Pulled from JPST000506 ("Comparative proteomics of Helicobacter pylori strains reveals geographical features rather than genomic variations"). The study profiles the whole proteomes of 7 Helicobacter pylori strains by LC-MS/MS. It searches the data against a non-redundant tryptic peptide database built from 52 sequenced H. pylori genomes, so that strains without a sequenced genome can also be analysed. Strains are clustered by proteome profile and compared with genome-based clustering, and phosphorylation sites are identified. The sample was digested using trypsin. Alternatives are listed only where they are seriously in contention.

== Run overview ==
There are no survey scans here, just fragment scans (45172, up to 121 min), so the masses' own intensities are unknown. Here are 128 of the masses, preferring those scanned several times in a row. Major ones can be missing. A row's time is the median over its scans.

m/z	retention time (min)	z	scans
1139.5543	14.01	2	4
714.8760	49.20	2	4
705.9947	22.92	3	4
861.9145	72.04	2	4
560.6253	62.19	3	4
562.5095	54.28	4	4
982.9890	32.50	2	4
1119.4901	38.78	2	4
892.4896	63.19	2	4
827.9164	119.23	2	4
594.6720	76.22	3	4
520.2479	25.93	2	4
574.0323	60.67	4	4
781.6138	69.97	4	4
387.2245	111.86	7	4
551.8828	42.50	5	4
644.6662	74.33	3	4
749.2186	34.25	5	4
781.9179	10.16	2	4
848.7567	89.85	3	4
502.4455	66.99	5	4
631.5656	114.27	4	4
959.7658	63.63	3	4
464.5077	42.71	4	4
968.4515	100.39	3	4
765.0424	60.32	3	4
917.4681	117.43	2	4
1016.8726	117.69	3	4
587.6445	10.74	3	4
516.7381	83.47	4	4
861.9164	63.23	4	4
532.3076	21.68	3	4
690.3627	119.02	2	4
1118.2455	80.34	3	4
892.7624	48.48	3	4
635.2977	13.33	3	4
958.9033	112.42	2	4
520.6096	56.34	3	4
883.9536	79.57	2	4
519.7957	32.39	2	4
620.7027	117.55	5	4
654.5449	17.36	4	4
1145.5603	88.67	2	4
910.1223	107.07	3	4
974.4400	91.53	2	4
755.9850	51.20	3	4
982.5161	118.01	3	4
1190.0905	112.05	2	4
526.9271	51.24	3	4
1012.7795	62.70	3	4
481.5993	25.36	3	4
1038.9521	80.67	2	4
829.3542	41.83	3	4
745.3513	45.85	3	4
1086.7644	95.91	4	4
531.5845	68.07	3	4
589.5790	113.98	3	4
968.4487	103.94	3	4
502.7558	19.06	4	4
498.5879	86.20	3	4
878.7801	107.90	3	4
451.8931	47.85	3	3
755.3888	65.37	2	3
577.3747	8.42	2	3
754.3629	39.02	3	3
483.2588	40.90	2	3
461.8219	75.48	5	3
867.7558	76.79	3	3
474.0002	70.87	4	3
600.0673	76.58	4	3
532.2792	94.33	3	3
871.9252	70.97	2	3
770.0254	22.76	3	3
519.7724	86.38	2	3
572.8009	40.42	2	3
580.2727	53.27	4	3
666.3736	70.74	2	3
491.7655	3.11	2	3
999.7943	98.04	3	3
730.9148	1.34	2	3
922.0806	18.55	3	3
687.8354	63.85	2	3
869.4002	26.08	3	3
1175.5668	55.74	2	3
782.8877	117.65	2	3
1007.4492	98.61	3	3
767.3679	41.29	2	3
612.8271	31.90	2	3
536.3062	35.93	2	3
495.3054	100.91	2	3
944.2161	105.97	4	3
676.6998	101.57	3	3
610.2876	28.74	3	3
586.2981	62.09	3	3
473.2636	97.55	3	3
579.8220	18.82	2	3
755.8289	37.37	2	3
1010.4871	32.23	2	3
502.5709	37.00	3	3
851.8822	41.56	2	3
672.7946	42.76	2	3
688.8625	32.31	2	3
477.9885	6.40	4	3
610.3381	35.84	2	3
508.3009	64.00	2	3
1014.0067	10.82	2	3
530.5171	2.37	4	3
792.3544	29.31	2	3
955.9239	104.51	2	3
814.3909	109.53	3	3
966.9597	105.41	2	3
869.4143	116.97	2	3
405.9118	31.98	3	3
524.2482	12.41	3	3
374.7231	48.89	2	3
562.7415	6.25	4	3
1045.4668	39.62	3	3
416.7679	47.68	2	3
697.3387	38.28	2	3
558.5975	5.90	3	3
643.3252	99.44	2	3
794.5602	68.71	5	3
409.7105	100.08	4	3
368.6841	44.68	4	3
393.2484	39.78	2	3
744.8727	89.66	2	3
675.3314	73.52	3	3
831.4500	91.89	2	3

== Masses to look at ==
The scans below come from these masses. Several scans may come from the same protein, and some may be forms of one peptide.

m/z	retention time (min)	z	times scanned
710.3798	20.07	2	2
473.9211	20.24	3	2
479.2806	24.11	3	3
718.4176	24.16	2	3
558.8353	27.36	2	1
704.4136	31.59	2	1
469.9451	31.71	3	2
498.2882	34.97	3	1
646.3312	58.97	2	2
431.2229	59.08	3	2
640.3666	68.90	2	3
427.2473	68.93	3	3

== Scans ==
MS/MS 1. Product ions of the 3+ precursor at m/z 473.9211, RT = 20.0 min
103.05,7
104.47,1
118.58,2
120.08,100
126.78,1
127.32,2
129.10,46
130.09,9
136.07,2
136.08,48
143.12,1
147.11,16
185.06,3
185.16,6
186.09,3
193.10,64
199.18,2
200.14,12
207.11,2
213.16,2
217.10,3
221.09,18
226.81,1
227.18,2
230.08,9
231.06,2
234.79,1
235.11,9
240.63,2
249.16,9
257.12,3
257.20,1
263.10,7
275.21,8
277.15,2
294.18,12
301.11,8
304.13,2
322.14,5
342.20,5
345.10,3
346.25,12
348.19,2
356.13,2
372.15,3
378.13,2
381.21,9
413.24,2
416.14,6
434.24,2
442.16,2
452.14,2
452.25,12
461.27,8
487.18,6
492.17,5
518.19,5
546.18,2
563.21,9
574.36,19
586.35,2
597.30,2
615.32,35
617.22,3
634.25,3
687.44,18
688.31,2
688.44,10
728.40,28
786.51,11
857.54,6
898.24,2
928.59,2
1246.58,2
Annotated peaks: 147.11 [y1]; 275.21 [y2]; 346.25 [y3]; 461.27 [y4]; 574.36 [y5]; 687.44 [y6]; 786.51 [y7]; 857.54 [y8]; 928.59 [y9]; 263.10 [b2]; 378.13 [b3]; 492.17 [b4]; 563.21 [b5]; 634.25 [b6]; 129.10 [y1-H2O]; 130.09 [y1-NH3]; 257.20 [y2-H2O]; 546.18 [b5-NH3]; 617.22 [b6-NH3]; 235.11 [a2]; 257.12 [int. NAA]; 301.11 [int. DNA]; 342.20 [int. ILD]; 345.10 [int. DDN]; 372.15 [int. DNAA]; 413.24 [int. ILDA]; 416.14 [int. DDNA]; 120.08 [F immonium]
Possible identities:
- FDDNAAVILDAKK (prob. 0.99)
Source protein: Large ribosomal subunit protein uL14 (rplN, P56039)

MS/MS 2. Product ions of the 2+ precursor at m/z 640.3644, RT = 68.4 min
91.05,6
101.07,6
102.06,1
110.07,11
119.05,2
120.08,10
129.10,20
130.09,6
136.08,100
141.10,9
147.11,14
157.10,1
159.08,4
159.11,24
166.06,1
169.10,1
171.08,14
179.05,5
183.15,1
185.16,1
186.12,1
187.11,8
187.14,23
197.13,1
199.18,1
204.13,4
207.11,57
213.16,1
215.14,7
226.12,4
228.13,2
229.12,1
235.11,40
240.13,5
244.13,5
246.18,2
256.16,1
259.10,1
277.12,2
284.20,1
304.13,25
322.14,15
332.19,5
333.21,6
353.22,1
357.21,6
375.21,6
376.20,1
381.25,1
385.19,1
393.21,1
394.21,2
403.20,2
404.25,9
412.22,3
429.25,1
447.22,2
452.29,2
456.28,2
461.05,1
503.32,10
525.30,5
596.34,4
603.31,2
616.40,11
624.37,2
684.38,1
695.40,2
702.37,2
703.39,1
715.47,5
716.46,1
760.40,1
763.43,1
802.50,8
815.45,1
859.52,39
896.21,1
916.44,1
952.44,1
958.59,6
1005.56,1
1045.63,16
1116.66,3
Annotated peaks: 147.11 [y1]; 246.18 [y2]; 333.21 [y3]; 404.25 [y4]; 503.32 [y5]; 616.40 [y6]; 715.47 [y7]; 802.50 [y8]; 859.52 [y9]; 958.59 [y10]; 1045.63 [y11]; 1116.66 [y12]; 235.11 [b2]; 322.14 [b3]; 129.10 [y1-H2O]; 130.09 [y1-NH3]; 304.13 [b3-H2O]; 403.20 [b4-H2O]; 207.11 [a2]; 157.10 [int. VG]; 159.08 [int. AS]; 159.11 [int. SV-CO]; 169.10 [int. SV-H2O]; 185.16 [int. VI-CO]; 187.11 [int. SV]; 213.16 [int. VI]; 226.12 [int. SVG-H2O]; 244.13 [int. SVG]; 284.20 [int. IVA]; 357.21 [int. GSVI]; 136.08 [Y immonium]
Possible identities:
- YASVGSVIVASVK (prob. 0.99)
Source protein: Large ribosomal subunit protein uL14 (rplN, P56039)

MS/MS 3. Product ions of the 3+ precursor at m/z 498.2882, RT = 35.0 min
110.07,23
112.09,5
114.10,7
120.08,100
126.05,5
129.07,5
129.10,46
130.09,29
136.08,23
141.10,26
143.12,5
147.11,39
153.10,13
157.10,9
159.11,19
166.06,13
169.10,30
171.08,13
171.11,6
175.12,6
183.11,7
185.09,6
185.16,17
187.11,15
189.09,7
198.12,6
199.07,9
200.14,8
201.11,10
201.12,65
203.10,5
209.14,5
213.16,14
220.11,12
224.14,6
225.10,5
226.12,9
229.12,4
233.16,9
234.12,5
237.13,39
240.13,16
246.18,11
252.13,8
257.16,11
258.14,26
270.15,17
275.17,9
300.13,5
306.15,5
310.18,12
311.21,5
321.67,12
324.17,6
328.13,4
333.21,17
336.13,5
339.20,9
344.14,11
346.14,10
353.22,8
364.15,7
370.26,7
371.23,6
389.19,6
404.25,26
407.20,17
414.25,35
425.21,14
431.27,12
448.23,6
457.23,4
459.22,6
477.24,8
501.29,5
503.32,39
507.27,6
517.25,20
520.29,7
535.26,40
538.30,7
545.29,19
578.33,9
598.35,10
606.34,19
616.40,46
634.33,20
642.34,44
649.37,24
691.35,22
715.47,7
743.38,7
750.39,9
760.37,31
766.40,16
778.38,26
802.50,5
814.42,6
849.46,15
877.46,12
Against scan 2, the neutral mass is about 213.13 Da heavier. The peaks in common include that scan's y1, y2, y3, y4, y5, y6, y7 and y8. Shifted by that mass: scan 2's b2 to 448.23 (b3 here), b3 to 535.26 (b4 here).
Annotated peaks: 147.11 [y1]; 246.18 [y2]; 333.21 [y3]; 404.25 [y4]; 503.32 [y5]; 616.40 [y6]; 715.47 [y7]; 802.50 [y8]; 448.23 [b3]; 535.26 [b4]; 634.33 [b5]; 691.35 [b6]; 778.38 [b7]; 877.46 [b8]; 129.10 [y1-H2O]; 130.09 [y1-NH3]; 517.25 [b4-H2O]; 760.37 [b7-H2O]; 507.27 [a4]; 606.34 [a5]; 750.39 [a7]; 849.46 [a8]; 240.13 [int. ASV-H2O]; 258.14 [int. ASV]; 371.23 [int. IVAS]; 112.09 [R-NH3 immonium]; 136.08 [Y immonium]
Possible identities:
- [Carbamidomethyl]-RYASVGSVIVASVK (prob. 0.65)
Source protein: Large ribosomal subunit protein uL14 (rplN, P56039), if the peptide is right

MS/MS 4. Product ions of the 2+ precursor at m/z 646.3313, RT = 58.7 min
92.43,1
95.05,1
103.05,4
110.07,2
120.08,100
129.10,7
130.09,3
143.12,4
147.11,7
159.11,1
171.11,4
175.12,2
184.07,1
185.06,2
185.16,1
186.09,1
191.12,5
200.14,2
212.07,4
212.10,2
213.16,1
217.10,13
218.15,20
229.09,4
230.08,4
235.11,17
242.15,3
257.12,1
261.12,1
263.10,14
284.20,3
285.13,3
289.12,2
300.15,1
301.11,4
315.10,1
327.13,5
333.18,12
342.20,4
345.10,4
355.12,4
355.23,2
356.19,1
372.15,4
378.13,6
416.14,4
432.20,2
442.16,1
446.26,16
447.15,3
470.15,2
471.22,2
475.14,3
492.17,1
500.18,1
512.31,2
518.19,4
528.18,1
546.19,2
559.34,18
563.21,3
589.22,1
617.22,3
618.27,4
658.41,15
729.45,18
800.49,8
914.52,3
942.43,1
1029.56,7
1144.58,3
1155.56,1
Against scan 1, the neutral mass is about 128.09 Da lighter. The peaks in common include that scan's b2, b3, b4, b5 and y1. Shifted by that mass: that scan's y3 to 218.15 (y2 here), y4 to 333.18 (y3 here), y5 to 446.26 (y4 here), y6 to 559.34 (y5 here), y7 to 658.41 (y6 here).
Annotated peaks: 147.11 [y1]; 218.15 [y2]; 333.18 [y3]; 446.26 [y4]; 559.34 [y5]; 658.41 [y6]; 729.45 [y7]; 800.49 [y8]; 914.52 [y9]; 1029.56 [y10]; 1144.58 [y11]; 263.10 [b2]; 378.13 [b3]; 492.17 [b4]; 563.21 [b5]; 129.10 [y1-H2O]; 130.09 [y1-NH3]; 200.14 [y2-H2O]; 475.14 [b4-NH3]; 546.19 [b5-NH3]; 617.22 [b6-NH3]; 235.11 [a2]; 143.12 [int. AV-CO]; 171.11 [int. AV]; 185.16 [int. VI-CO]; 186.09 [int. NA]; 213.16 [int. VI]; 230.08 [int. DN]; 242.15 [int. AAV]; 257.12 [int. NAA]; 284.20 [int. AVI]; 300.15 [int. LDA]; 301.11 [int. DNA]; 342.20 [int. ILD]; 345.10 [int. DDN]; 355.23 [int. AAVI]; 356.19 [int. NAAV]; 372.15 [int. DNAA]; 416.14 [int. DDNA]; 120.08 [F immonium]
Possible identities:
- FDDNAAVILDAK (prob. 0.99)
Source protein: Large ribosomal subunit protein uL14 (rplN, P56039)

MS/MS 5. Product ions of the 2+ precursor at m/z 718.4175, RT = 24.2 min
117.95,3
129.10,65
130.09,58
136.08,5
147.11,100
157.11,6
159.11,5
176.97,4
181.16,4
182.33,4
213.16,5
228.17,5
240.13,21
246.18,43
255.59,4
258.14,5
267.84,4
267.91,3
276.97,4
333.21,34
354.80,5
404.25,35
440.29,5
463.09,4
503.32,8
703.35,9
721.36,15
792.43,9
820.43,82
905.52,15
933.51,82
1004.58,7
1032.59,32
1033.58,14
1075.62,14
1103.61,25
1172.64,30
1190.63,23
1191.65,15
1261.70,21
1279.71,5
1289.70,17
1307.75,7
Relative to scan 2, the neutral mass is about 156.11 Da heavier. The peaks in common include that scan's y1, y2, y3, y4 and y5.
Annotated peaks: 147.11 [y1]; 246.18 [y2]; 333.21 [y3]; 404.25 [y4]; 503.32 [y5]; 1279.71 [y13]; 721.36 [b7]; 820.43 [b8]; 933.51 [b9]; 1032.59 [b10]; 1103.61 [b11]; 1190.63 [b12]; 1289.70 [b13]; 129.10 [y1-H2O]; 130.09 [y1-NH3]; 228.17 [y2-H2O]; 1261.70 [y13-H2O]; 703.35 [b7-H2O]; 1172.64 [b12-H2O]; 792.43 [a8]; 905.52 [a9]; 1004.58 [a10]; 1075.62 [a11]; 213.16 [int. VI]; 240.13 [int. ASV-H2O]; 258.14 [int. ASV]; 136.08 [Y immonium]
Possible identities:
- RYASVGSVIVASVK (prob. 0.99)
Source protein: Large ribosomal subunit protein uL14 (rplN, P56039)

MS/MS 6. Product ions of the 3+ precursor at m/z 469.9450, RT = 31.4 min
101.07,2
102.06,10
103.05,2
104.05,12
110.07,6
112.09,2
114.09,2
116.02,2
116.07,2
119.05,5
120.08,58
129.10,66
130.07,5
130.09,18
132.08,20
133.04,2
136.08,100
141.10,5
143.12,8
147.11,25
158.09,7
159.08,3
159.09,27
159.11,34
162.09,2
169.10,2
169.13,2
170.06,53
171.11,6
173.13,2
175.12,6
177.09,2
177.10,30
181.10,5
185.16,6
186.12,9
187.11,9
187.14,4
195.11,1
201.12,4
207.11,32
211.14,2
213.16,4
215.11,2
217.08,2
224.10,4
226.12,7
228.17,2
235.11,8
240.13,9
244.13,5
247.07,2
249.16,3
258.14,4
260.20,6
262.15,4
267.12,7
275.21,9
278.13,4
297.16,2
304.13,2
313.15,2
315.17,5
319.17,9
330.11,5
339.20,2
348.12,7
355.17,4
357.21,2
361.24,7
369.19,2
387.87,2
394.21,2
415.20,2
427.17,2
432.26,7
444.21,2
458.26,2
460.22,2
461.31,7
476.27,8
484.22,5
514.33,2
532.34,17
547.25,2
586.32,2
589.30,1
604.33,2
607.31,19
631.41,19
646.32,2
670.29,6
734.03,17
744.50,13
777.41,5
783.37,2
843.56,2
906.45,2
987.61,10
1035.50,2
Compared with scan 2, the neutral mass is about 128.10 Da heavier. Shared peaks include that scan's b2 and y1. Moved by the same mass: scan 2's y3 to 461.31 (y4 here), y4 to 532.34 (y5 here), y5 to 631.41 (y6 here), y6 to 744.50 (y7 here), y7 to 843.56 (y8 here).
Annotated peaks: 147.11 [y1]; 275.21 [y2]; 461.31 [y4]; 532.34 [y5]; 631.41 [y6]; 744.50 [y7]; 843.56 [y8]; 987.61 [y10]; 235.11 [b2]; 777.41 [b8]; 129.10 [y1-H2O]; 130.09 [y1-NH3]; 514.33 [y5-H2O]; 304.13 [b3-H2O]; 460.22 [b5-H2O]; 547.25 [b6-H2O]; 646.32 [b7-H2O]; 207.11 [a2]; 226.12 [int. SVG-H2O]; 240.13 [int. ASV-H2O]; 244.13 [int. SVG]; 258.14 [int. ASV]; 315.17 [int. ASVG]; 357.21 [int. GSVI]; 136.08 [Y immonium]
Possible identities:
- YASVGSVIVASVKK (prob. 0.99)
Source protein: Large ribosomal subunit protein uL14 (rplN, P56039)
Another precursor seems to contribute: WGKEEGIMDTIK/3 at m/z 469.57, with 260.20 [y2]; 361.24 [y3]; 476.27 [y4]; 607.31 [y5]; 906.45 [y8]; 1035.50 [y9]

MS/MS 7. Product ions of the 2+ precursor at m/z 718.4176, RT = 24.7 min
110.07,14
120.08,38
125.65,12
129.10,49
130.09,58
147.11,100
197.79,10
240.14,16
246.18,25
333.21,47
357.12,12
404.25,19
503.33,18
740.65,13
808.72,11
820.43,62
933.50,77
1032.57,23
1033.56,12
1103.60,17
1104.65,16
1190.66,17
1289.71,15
Same precursor as scan 5. Recurring here: scan 5's b10, b11, b13, y1, y2, y3, y4 and y5.
Annotated peaks: 147.11 [y1]; 246.18 [y2]; 333.21 [y3]; 404.25 [y4]; 503.33 [y5]; 820.43 [b8]; 933.50 [b9]; 1032.57 [b10]; 1103.60 [b11]; 1190.66 [b12]; 1289.71 [b13]; 129.10 [y1-H2O]; 130.09 [y1-NH3]
Possible identities:
- RYASVGSVIVASVK (prob. 0.90)
Source protein: Large ribosomal subunit protein uL14 (rplN, P56039)

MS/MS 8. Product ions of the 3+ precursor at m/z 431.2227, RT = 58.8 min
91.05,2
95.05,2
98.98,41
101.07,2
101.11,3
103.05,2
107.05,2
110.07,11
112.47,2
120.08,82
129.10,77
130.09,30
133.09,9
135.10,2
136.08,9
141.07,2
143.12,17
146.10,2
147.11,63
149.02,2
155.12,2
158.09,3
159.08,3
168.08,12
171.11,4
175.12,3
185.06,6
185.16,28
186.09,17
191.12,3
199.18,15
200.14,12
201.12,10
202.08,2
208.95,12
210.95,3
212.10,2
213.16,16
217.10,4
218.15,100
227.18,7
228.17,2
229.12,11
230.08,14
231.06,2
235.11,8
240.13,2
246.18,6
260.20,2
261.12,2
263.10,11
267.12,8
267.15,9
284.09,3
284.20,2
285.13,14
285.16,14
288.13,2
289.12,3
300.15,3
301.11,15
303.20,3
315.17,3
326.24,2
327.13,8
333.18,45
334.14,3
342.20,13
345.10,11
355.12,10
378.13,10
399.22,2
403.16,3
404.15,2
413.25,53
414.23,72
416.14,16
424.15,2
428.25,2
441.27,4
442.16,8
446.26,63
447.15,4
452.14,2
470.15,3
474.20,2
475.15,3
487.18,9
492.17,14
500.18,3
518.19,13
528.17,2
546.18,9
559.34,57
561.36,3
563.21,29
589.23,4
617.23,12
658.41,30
The same neutral mass as scan 4, in a different charge state and at about the same time. The peaks in common include that scan's b4, b5, y1, y2, y3, y4, y5 and y6.
Annotated peaks: 147.11 [y1]; 218.15 [y2]; 333.18 [y3]; 446.26 [y4]; 559.34 [y5]; 658.41 [y6]; 263.10 [b2]; 378.13 [b3]; 492.17 [b4]; 563.21 [b5]; 129.10 [y1-H2O]; 130.09 [y1-NH3]; 200.14 [y2-H2O]; 201.12 [y2-NH3]; 315.17 [y3-H2O]; 428.25 [y4-H2O]; 475.15 [b4-NH3]; 546.18 [b5-NH3]; 617.23 [b6-NH3]; 235.11 [a2]; 143.12 [int. AV-CO]; 158.09 [int. NA-CO]; 171.11 [int. AV]; 185.16 [int. VI-CO]; 186.09 [int. NA]; 199.18 [int. IL-CO]; 202.08 [int. DN-CO]; 213.16 [int. VI]; 227.18 [int. IL]; 229.12 [int. LD]; 230.08 [int. DN]; 231.06 [int. DD]; 284.20 [int. AVI]; 300.15 [int. LDA]; 301.11 [int. DNA]; 326.24 [int. VIL]; 342.20 [int. ILD]; 345.10 [int. DDN]; 416.14 [int. DDNA]; 441.27 [int. VILD]; 101.11 [K immonium]; 120.08 [F immonium]
Possible identities:
- FDDNAAVILDAK (prob. 0.99)
Source protein: Large ribosomal subunit protein uL14 (rplN, P56039)

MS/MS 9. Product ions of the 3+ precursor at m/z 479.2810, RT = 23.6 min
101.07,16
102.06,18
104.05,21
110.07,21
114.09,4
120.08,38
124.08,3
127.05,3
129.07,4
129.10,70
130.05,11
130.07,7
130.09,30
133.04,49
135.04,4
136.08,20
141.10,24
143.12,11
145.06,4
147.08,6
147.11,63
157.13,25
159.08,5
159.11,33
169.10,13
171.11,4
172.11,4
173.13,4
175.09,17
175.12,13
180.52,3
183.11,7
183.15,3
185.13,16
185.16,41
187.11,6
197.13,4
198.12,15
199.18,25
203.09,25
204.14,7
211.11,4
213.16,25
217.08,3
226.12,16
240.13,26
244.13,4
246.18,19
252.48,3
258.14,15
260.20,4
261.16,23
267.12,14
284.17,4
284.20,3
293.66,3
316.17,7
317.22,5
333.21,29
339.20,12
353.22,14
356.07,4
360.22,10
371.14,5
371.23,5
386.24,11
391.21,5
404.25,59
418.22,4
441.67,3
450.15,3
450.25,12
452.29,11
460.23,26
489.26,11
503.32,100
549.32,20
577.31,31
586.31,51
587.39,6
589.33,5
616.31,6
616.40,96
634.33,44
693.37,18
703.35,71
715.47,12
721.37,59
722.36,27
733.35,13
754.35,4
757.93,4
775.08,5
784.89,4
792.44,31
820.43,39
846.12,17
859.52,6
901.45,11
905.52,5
Same neutral mass as scan 7, in a different charge state. Shared peaks include scan 7's b8, y1, y2, y3, y4 and y5.
Annotated peaks: 147.11 [y1]; 246.18 [y2]; 333.21 [y3]; 404.25 [y4]; 503.32 [y5]; 616.40 [y6]; 715.47 [y7]; 859.52 [y9]; 391.21 [b3]; 577.31 [b5]; 634.33 [b6]; 721.37 [b7]; 820.43 [b8]; 129.10 [y1-H2O]; 130.09 [y1-NH3]; 386.24 [y4-H2O]; 460.23 [b4-H2O]; 616.31 [b6-H2O]; 703.35 [b7-H2O]; 693.37 [a7]; 792.44 [a8]; 127.05 [int. GS-H2O]; 143.12 [int. VA-CO]; 145.06 [int. GS]; 159.08 [int. AS]; 159.11 [int. SV-CO]; 169.10 [int. SV-H2O]; 171.11 [int. VA]; 185.16 [int. VI-CO]; 187.11 [int. SV]; 213.16 [int. VI]; 226.12 [int. SVG-H2O]; 240.13 [int. ASV-H2O]; 244.13 [int. SVG]; 258.14 [int. ASV]; 371.23 [int. IVAS]; 136.08 [Y immonium]
Possible identities:
- RYASVGSVIVASVK (prob. 0.99)
Source protein: Large ribosomal subunit protein uL14 (rplN, P56039)

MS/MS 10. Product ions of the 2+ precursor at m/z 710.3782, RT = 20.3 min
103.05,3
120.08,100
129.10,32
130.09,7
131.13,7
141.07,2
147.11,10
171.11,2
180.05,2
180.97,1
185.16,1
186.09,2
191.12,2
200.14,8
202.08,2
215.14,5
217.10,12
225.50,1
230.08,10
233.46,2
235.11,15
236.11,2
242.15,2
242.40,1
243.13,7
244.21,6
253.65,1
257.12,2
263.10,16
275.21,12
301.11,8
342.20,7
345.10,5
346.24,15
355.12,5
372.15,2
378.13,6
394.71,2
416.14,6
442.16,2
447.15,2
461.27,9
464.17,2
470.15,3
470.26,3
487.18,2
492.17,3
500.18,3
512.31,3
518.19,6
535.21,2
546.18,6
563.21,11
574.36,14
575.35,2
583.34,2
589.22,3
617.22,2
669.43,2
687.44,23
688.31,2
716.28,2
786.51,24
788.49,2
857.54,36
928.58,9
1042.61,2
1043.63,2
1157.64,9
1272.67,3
The same neutral mass as scan 1, in a different charge state and at about the same time. The peaks in common include scan 1's y2, y3, y4, y5, y6, y7, y8 and y9.
Annotated peaks: 147.11 [y1]; 275.21 [y2]; 346.24 [y3]; 461.27 [y4]; 574.36 [y5]; 687.44 [y6]; 786.51 [y7]; 857.54 [y8]; 928.58 [y9]; 1042.61 [y10]; 1157.64 [y11]; 1272.67 [y12]; 263.10 [b2]; 378.13 [b3]; 492.17 [b4]; 563.21 [b5]; 129.10 [y1-H2O]; 130.09 [y1-NH3]; 669.43 [y6-H2O]; 546.18 [b5-NH3]; 617.22 [b6-NH3]; 716.28 [b7-NH3]; 235.11 [a2]; 535.21 [a5]; 171.11 [int. AV]; 186.09 [int. NA]; 200.14 [int. AK]; 202.08 [int. DN-CO]; 230.08 [int. DN]; 242.15 [int. AAV]; 257.12 [int. NAA]; 301.11 [int. DNA]; 342.20 [int. ILD]; 345.10 [int. DDN]; 372.15 [int. DNAA]; 416.14 [int. DDNA]; 120.08 [F immonium]
Possible identities:
- FDDNAAVILDAKK (prob. 0.99)
Source protein: Large ribosomal subunit protein uL14 (rplN, P56039)

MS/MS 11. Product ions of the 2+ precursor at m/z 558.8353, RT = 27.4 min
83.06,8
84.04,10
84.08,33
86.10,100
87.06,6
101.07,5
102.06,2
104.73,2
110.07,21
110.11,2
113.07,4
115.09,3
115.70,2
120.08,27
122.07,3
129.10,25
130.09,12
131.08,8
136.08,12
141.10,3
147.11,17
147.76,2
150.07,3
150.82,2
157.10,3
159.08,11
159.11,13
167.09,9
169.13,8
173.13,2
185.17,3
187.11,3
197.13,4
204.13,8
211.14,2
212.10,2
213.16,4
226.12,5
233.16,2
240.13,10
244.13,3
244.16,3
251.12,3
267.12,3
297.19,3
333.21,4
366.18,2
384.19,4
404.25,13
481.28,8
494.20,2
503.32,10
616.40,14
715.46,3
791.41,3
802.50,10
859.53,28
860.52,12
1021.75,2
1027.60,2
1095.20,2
Relative to scan 2, this peptide measures about 163.06 Da lighter. The peaks in common include that scan's y1, y3, y4, y5, y6, y7, y8 and y9. Shifted by that mass: that scan's b3 to 159.08 (b2 here).
Annotated peaks: 147.11 [y1]; 333.21 [y3]; 404.25 [y4]; 503.32 [y5]; 616.40 [y6]; 715.46 [y7]; 802.50 [y8]; 859.53 [y9]; 159.08 [b2]; 129.10 [y1-H2O]; 130.09 [y1-NH3]; 1027.60 [y11-H2O]; 240.13 [b3-H2O]; 384.19 [b5-H2O]; 131.08 [a2]; 157.10 [int. VG]; 159.11 [int. SV-CO]; 185.17 [int. VI-CO]; 187.11 [int. SV]; 213.16 [int. VI]; 226.12 [int. SVG-H2O]; 244.13 [int. SVG]; 84.08 [K-NH3 immonium]; 86.10 [L/I immonium]
Possible identities:
- ASVGSVIVASVK (prob. 0.99)
Source protein: Large ribosomal subunit protein uL14 (rplN, P56039)

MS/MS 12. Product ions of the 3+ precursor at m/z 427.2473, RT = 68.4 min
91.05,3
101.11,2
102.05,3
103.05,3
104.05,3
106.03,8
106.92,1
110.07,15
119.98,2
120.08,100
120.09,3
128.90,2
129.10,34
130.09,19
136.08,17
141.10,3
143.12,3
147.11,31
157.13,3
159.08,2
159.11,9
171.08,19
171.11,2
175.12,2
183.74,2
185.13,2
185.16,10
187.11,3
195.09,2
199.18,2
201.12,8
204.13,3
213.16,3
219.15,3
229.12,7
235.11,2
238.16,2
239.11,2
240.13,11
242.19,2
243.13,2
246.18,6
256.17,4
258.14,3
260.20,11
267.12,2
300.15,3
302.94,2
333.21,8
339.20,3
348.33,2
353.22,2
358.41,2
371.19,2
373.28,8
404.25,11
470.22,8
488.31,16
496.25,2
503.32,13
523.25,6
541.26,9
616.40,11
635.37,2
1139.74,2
The same neutral mass as scan 2, in a different charge state and at about the same time. Recurring here: that scan's b2, y1, y2, y3, y4, y5 and y6.
Annotated peaks: 147.11 [y1]; 246.18 [y2]; 333.21 [y3]; 404.25 [y4]; 503.32 [y5]; 616.40 [y6]; 235.11 [b2]; 129.10 [y1-H2O]; 130.09 [y1-NH3]; 240.13 [int. ASV-H2O]; 258.14 [int. ASV]; 101.11 [K immonium]; 136.08 [Y immonium]
Possible identities:
- YASVGSVIVASVK (prob. 0.99)
Source protein: Large ribosomal subunit protein uL14 (rplN, P56039)

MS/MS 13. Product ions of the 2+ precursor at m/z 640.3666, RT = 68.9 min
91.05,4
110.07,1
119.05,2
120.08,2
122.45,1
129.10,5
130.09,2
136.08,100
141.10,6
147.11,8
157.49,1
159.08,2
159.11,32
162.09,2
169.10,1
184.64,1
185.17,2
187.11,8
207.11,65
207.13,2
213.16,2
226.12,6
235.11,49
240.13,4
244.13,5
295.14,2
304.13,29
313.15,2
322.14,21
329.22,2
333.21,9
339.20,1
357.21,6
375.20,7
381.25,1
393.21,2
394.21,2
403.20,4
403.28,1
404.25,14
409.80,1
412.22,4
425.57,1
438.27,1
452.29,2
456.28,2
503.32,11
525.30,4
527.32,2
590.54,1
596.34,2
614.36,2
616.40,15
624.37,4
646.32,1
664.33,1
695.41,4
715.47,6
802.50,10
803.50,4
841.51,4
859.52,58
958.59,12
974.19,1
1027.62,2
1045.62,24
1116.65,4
Same neutral mass as scan 12, in a different charge state and at about the same time. The peaks in common include that scan's b2, y1, y3, y4, y5 and y6.
Annotated peaks: 147.11 [y1]; 333.21 [y3]; 404.25 [y4]; 503.32 [y5]; 616.40 [y6]; 715.47 [y7]; 802.50 [y8]; 859.52 [y9]; 958.59 [y10]; 1045.62 [y11]; 1116.65 [y12]; 235.11 [b2]; 322.14 [b3]; 664.33 [b7]; 129.10 [y1-H2O]; 130.09 [y1-NH3]; 841.51 [y9-H2O]; 1027.62 [y11-H2O]; 304.13 [b3-H2O]; 403.20 [b4-H2O]; 646.32 [b7-H2O]; 207.11 [a2]; 159.08 [int. AS]; 159.11 [int. SV-CO]; 169.10 [int. SV-H2O]; 185.17 [int. VI-CO]; 187.11 [int. SV]; 213.16 [int. VI]; 226.12 [int. SVG-H2O]; 244.13 [int. SVG]; 357.21 [int. GSVI]; 136.08 [Y immonium]
Possible identities:
- YASVGSVIVASVK (prob. 0.99)
Source protein: Large ribosomal subunit protein uL14 (rplN, P56039)

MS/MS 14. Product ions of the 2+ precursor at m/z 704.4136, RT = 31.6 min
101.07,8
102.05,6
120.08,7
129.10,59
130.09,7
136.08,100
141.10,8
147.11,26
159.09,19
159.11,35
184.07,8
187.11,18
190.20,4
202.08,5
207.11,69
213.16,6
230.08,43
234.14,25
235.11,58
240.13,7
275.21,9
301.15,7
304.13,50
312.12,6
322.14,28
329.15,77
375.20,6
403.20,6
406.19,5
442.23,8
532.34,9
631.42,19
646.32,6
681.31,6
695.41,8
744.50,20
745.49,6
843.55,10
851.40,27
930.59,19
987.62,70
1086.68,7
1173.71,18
The same neutral mass as scan 6, at another charge and at about the same time. Shared peaks include scan 6's b2, y1, y2, y5, y6, y7, y8 and y10.
Annotated peaks: 147.11 [y1]; 275.21 [y2]; 532.34 [y5]; 631.42 [y6]; 744.50 [y7]; 843.55 [y8]; 930.59 [y9]; 987.62 [y10]; 1086.68 [y11]; 1173.71 [y12]; 235.11 [b2]; 322.14 [b3]; 129.10 [y1-H2O]; 130.09 [y1-NH3]; 304.13 [b3-H2O]; 403.20 [b4-H2O]; 646.32 [b7-H2O]; 207.11 [a2]; 695.41 [prec-H2O(2+)]; 159.11 [int. SV-CO]; 187.11 [int. SV]; 213.16 [int. VI]; 136.08 [Y immonium]
Possible identities:
- YASVGSVIVASVKK (prob. 0.99)
Source protein: Large ribosomal subunit protein uL14 (rplN, P56039)

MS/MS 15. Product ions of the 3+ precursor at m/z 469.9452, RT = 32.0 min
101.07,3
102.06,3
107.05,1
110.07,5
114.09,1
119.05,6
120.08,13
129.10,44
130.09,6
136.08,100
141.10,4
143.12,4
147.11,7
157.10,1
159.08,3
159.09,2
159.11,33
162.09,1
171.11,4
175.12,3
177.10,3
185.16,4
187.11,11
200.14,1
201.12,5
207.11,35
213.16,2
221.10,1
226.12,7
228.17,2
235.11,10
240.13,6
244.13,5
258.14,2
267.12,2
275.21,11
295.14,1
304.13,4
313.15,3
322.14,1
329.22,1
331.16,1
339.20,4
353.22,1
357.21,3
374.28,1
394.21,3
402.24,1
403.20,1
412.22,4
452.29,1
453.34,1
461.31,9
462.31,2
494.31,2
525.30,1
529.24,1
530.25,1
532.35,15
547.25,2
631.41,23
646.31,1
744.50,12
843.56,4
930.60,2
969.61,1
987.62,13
The same precursor as scan 6. The peaks in common include scan 6's y1, y2, y4, y5, y6, y7, y8 and y10.
Annotated peaks: 147.11 [y1]; 275.21 [y2]; 374.28 [y3]; 461.31 [y4]; 532.35 [y5]; 631.41 [y6]; 744.50 [y7]; 843.56 [y8]; 930.60 [y9]; 987.62 [y10]; 494.31 [y10(2+)]; 235.11 [b2]; 322.14 [b3]; 129.10 [y1-H2O]; 130.09 [y1-NH3]; 969.61 [y10-H2O]; 304.13 [b3-H2O]; 403.20 [b4-H2O]; 547.25 [b6-H2O]; 207.11 [a2]; 143.12 [int. VA-CO]; 157.10 [int. VG]; 159.08 [int. AS]; 159.11 [int. SV-CO]; 171.11 [int. VA]; 185.16 [int. VI-CO]; 187.11 [int. SV]; 213.16 [int. VI]; 226.12 [int. SVG-H2O]; 228.17 [int. VK]; 240.13 [int. ASV-H2O]; 244.13 [int. SVG]; 258.14 [int. ASV]; 331.16 [int. SVGS]; 357.21 [int. GSVI]; 136.08 [Y immonium]
Possible identities:
- YASVGSVIVASVKK (prob. 0.99)
Source protein: Large ribosomal subunit protein uL14 (rplN, P56039)

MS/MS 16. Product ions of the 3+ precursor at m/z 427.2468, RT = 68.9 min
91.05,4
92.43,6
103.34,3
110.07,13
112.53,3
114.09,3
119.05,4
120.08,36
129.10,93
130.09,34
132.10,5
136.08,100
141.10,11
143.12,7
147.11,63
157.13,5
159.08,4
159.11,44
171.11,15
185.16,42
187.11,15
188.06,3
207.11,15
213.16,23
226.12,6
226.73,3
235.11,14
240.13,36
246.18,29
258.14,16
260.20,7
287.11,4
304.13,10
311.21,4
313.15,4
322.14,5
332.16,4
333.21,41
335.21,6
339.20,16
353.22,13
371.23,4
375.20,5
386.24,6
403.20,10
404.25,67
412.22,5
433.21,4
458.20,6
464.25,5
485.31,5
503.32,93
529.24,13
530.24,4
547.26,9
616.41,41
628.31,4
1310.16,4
The same neutral mass as scan 13, at another charge and at about the same time. Recurring here: that scan's b2, b3, y1, y3, y4, y5 and y6.
Annotated peaks: 147.11 [y1]; 246.18 [y2]; 333.21 [y3]; 404.25 [y4]; 503.32 [y5]; 616.41 [y6]; 235.11 [b2]; 322.14 [b3]; 129.10 [y1-H2O]; 130.09 [y1-NH3]; 386.24 [y4-H2O]; 485.31 [y5-H2O]; 304.13 [b3-H2O]; 403.20 [b4-H2O]; 207.11 [a2]; 143.12 [int. VA-CO]; 159.08 [int. AS]; 159.11 [int. SV-CO]; 171.11 [int. VA]; 185.16 [int. VI-CO]; 187.11 [int. SV]; 213.16 [int. VI]; 240.13 [int. ASV-H2O]; 258.14 [int. ASV]; 371.23 [int. IVAS]; 136.08 [Y immonium]
Possible identities:
- YASVGSVIVASVK (prob. 0.99)
Source protein: Large ribosomal subunit protein uL14 (rplN, P56039)

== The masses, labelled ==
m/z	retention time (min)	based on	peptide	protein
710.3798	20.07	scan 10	FDDNAAVILDAKK	rplN
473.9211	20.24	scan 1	FDDNAAVILDAKK	rplN
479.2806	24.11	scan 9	RYASVGSVIVASVK	rplN
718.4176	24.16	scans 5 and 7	RYASVGSVIVASVK	rplN
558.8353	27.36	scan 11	ASVGSVIVASVK	rplN
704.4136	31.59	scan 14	YASVGSVIVASVKK	rplN
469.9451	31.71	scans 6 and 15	YASVGSVIVASVKK	rplN
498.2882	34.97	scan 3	[Carbamidomethyl]-RYASVGSVIVASVK (uncertain)	rplN, if the peptide is right
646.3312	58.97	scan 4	FDDNAAVILDAK	rplN
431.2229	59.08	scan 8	FDDNAAVILDAK	rplN
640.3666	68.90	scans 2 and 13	YASVGSVIVASVK	rplN
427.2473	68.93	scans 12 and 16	YASVGSVIVASVK	rplN

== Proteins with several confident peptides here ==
- Scans 1, 2, 4, 5, 6, 7, 8, 9, 10, 11, 12, 13, 14, 15 and 16: 6 peptides of Large ribosomal subunit protein uL14 (rplN, P56039). These scans cover residues 31-45 and 79-91 of its 122 residues. Scan 3 may belong here too.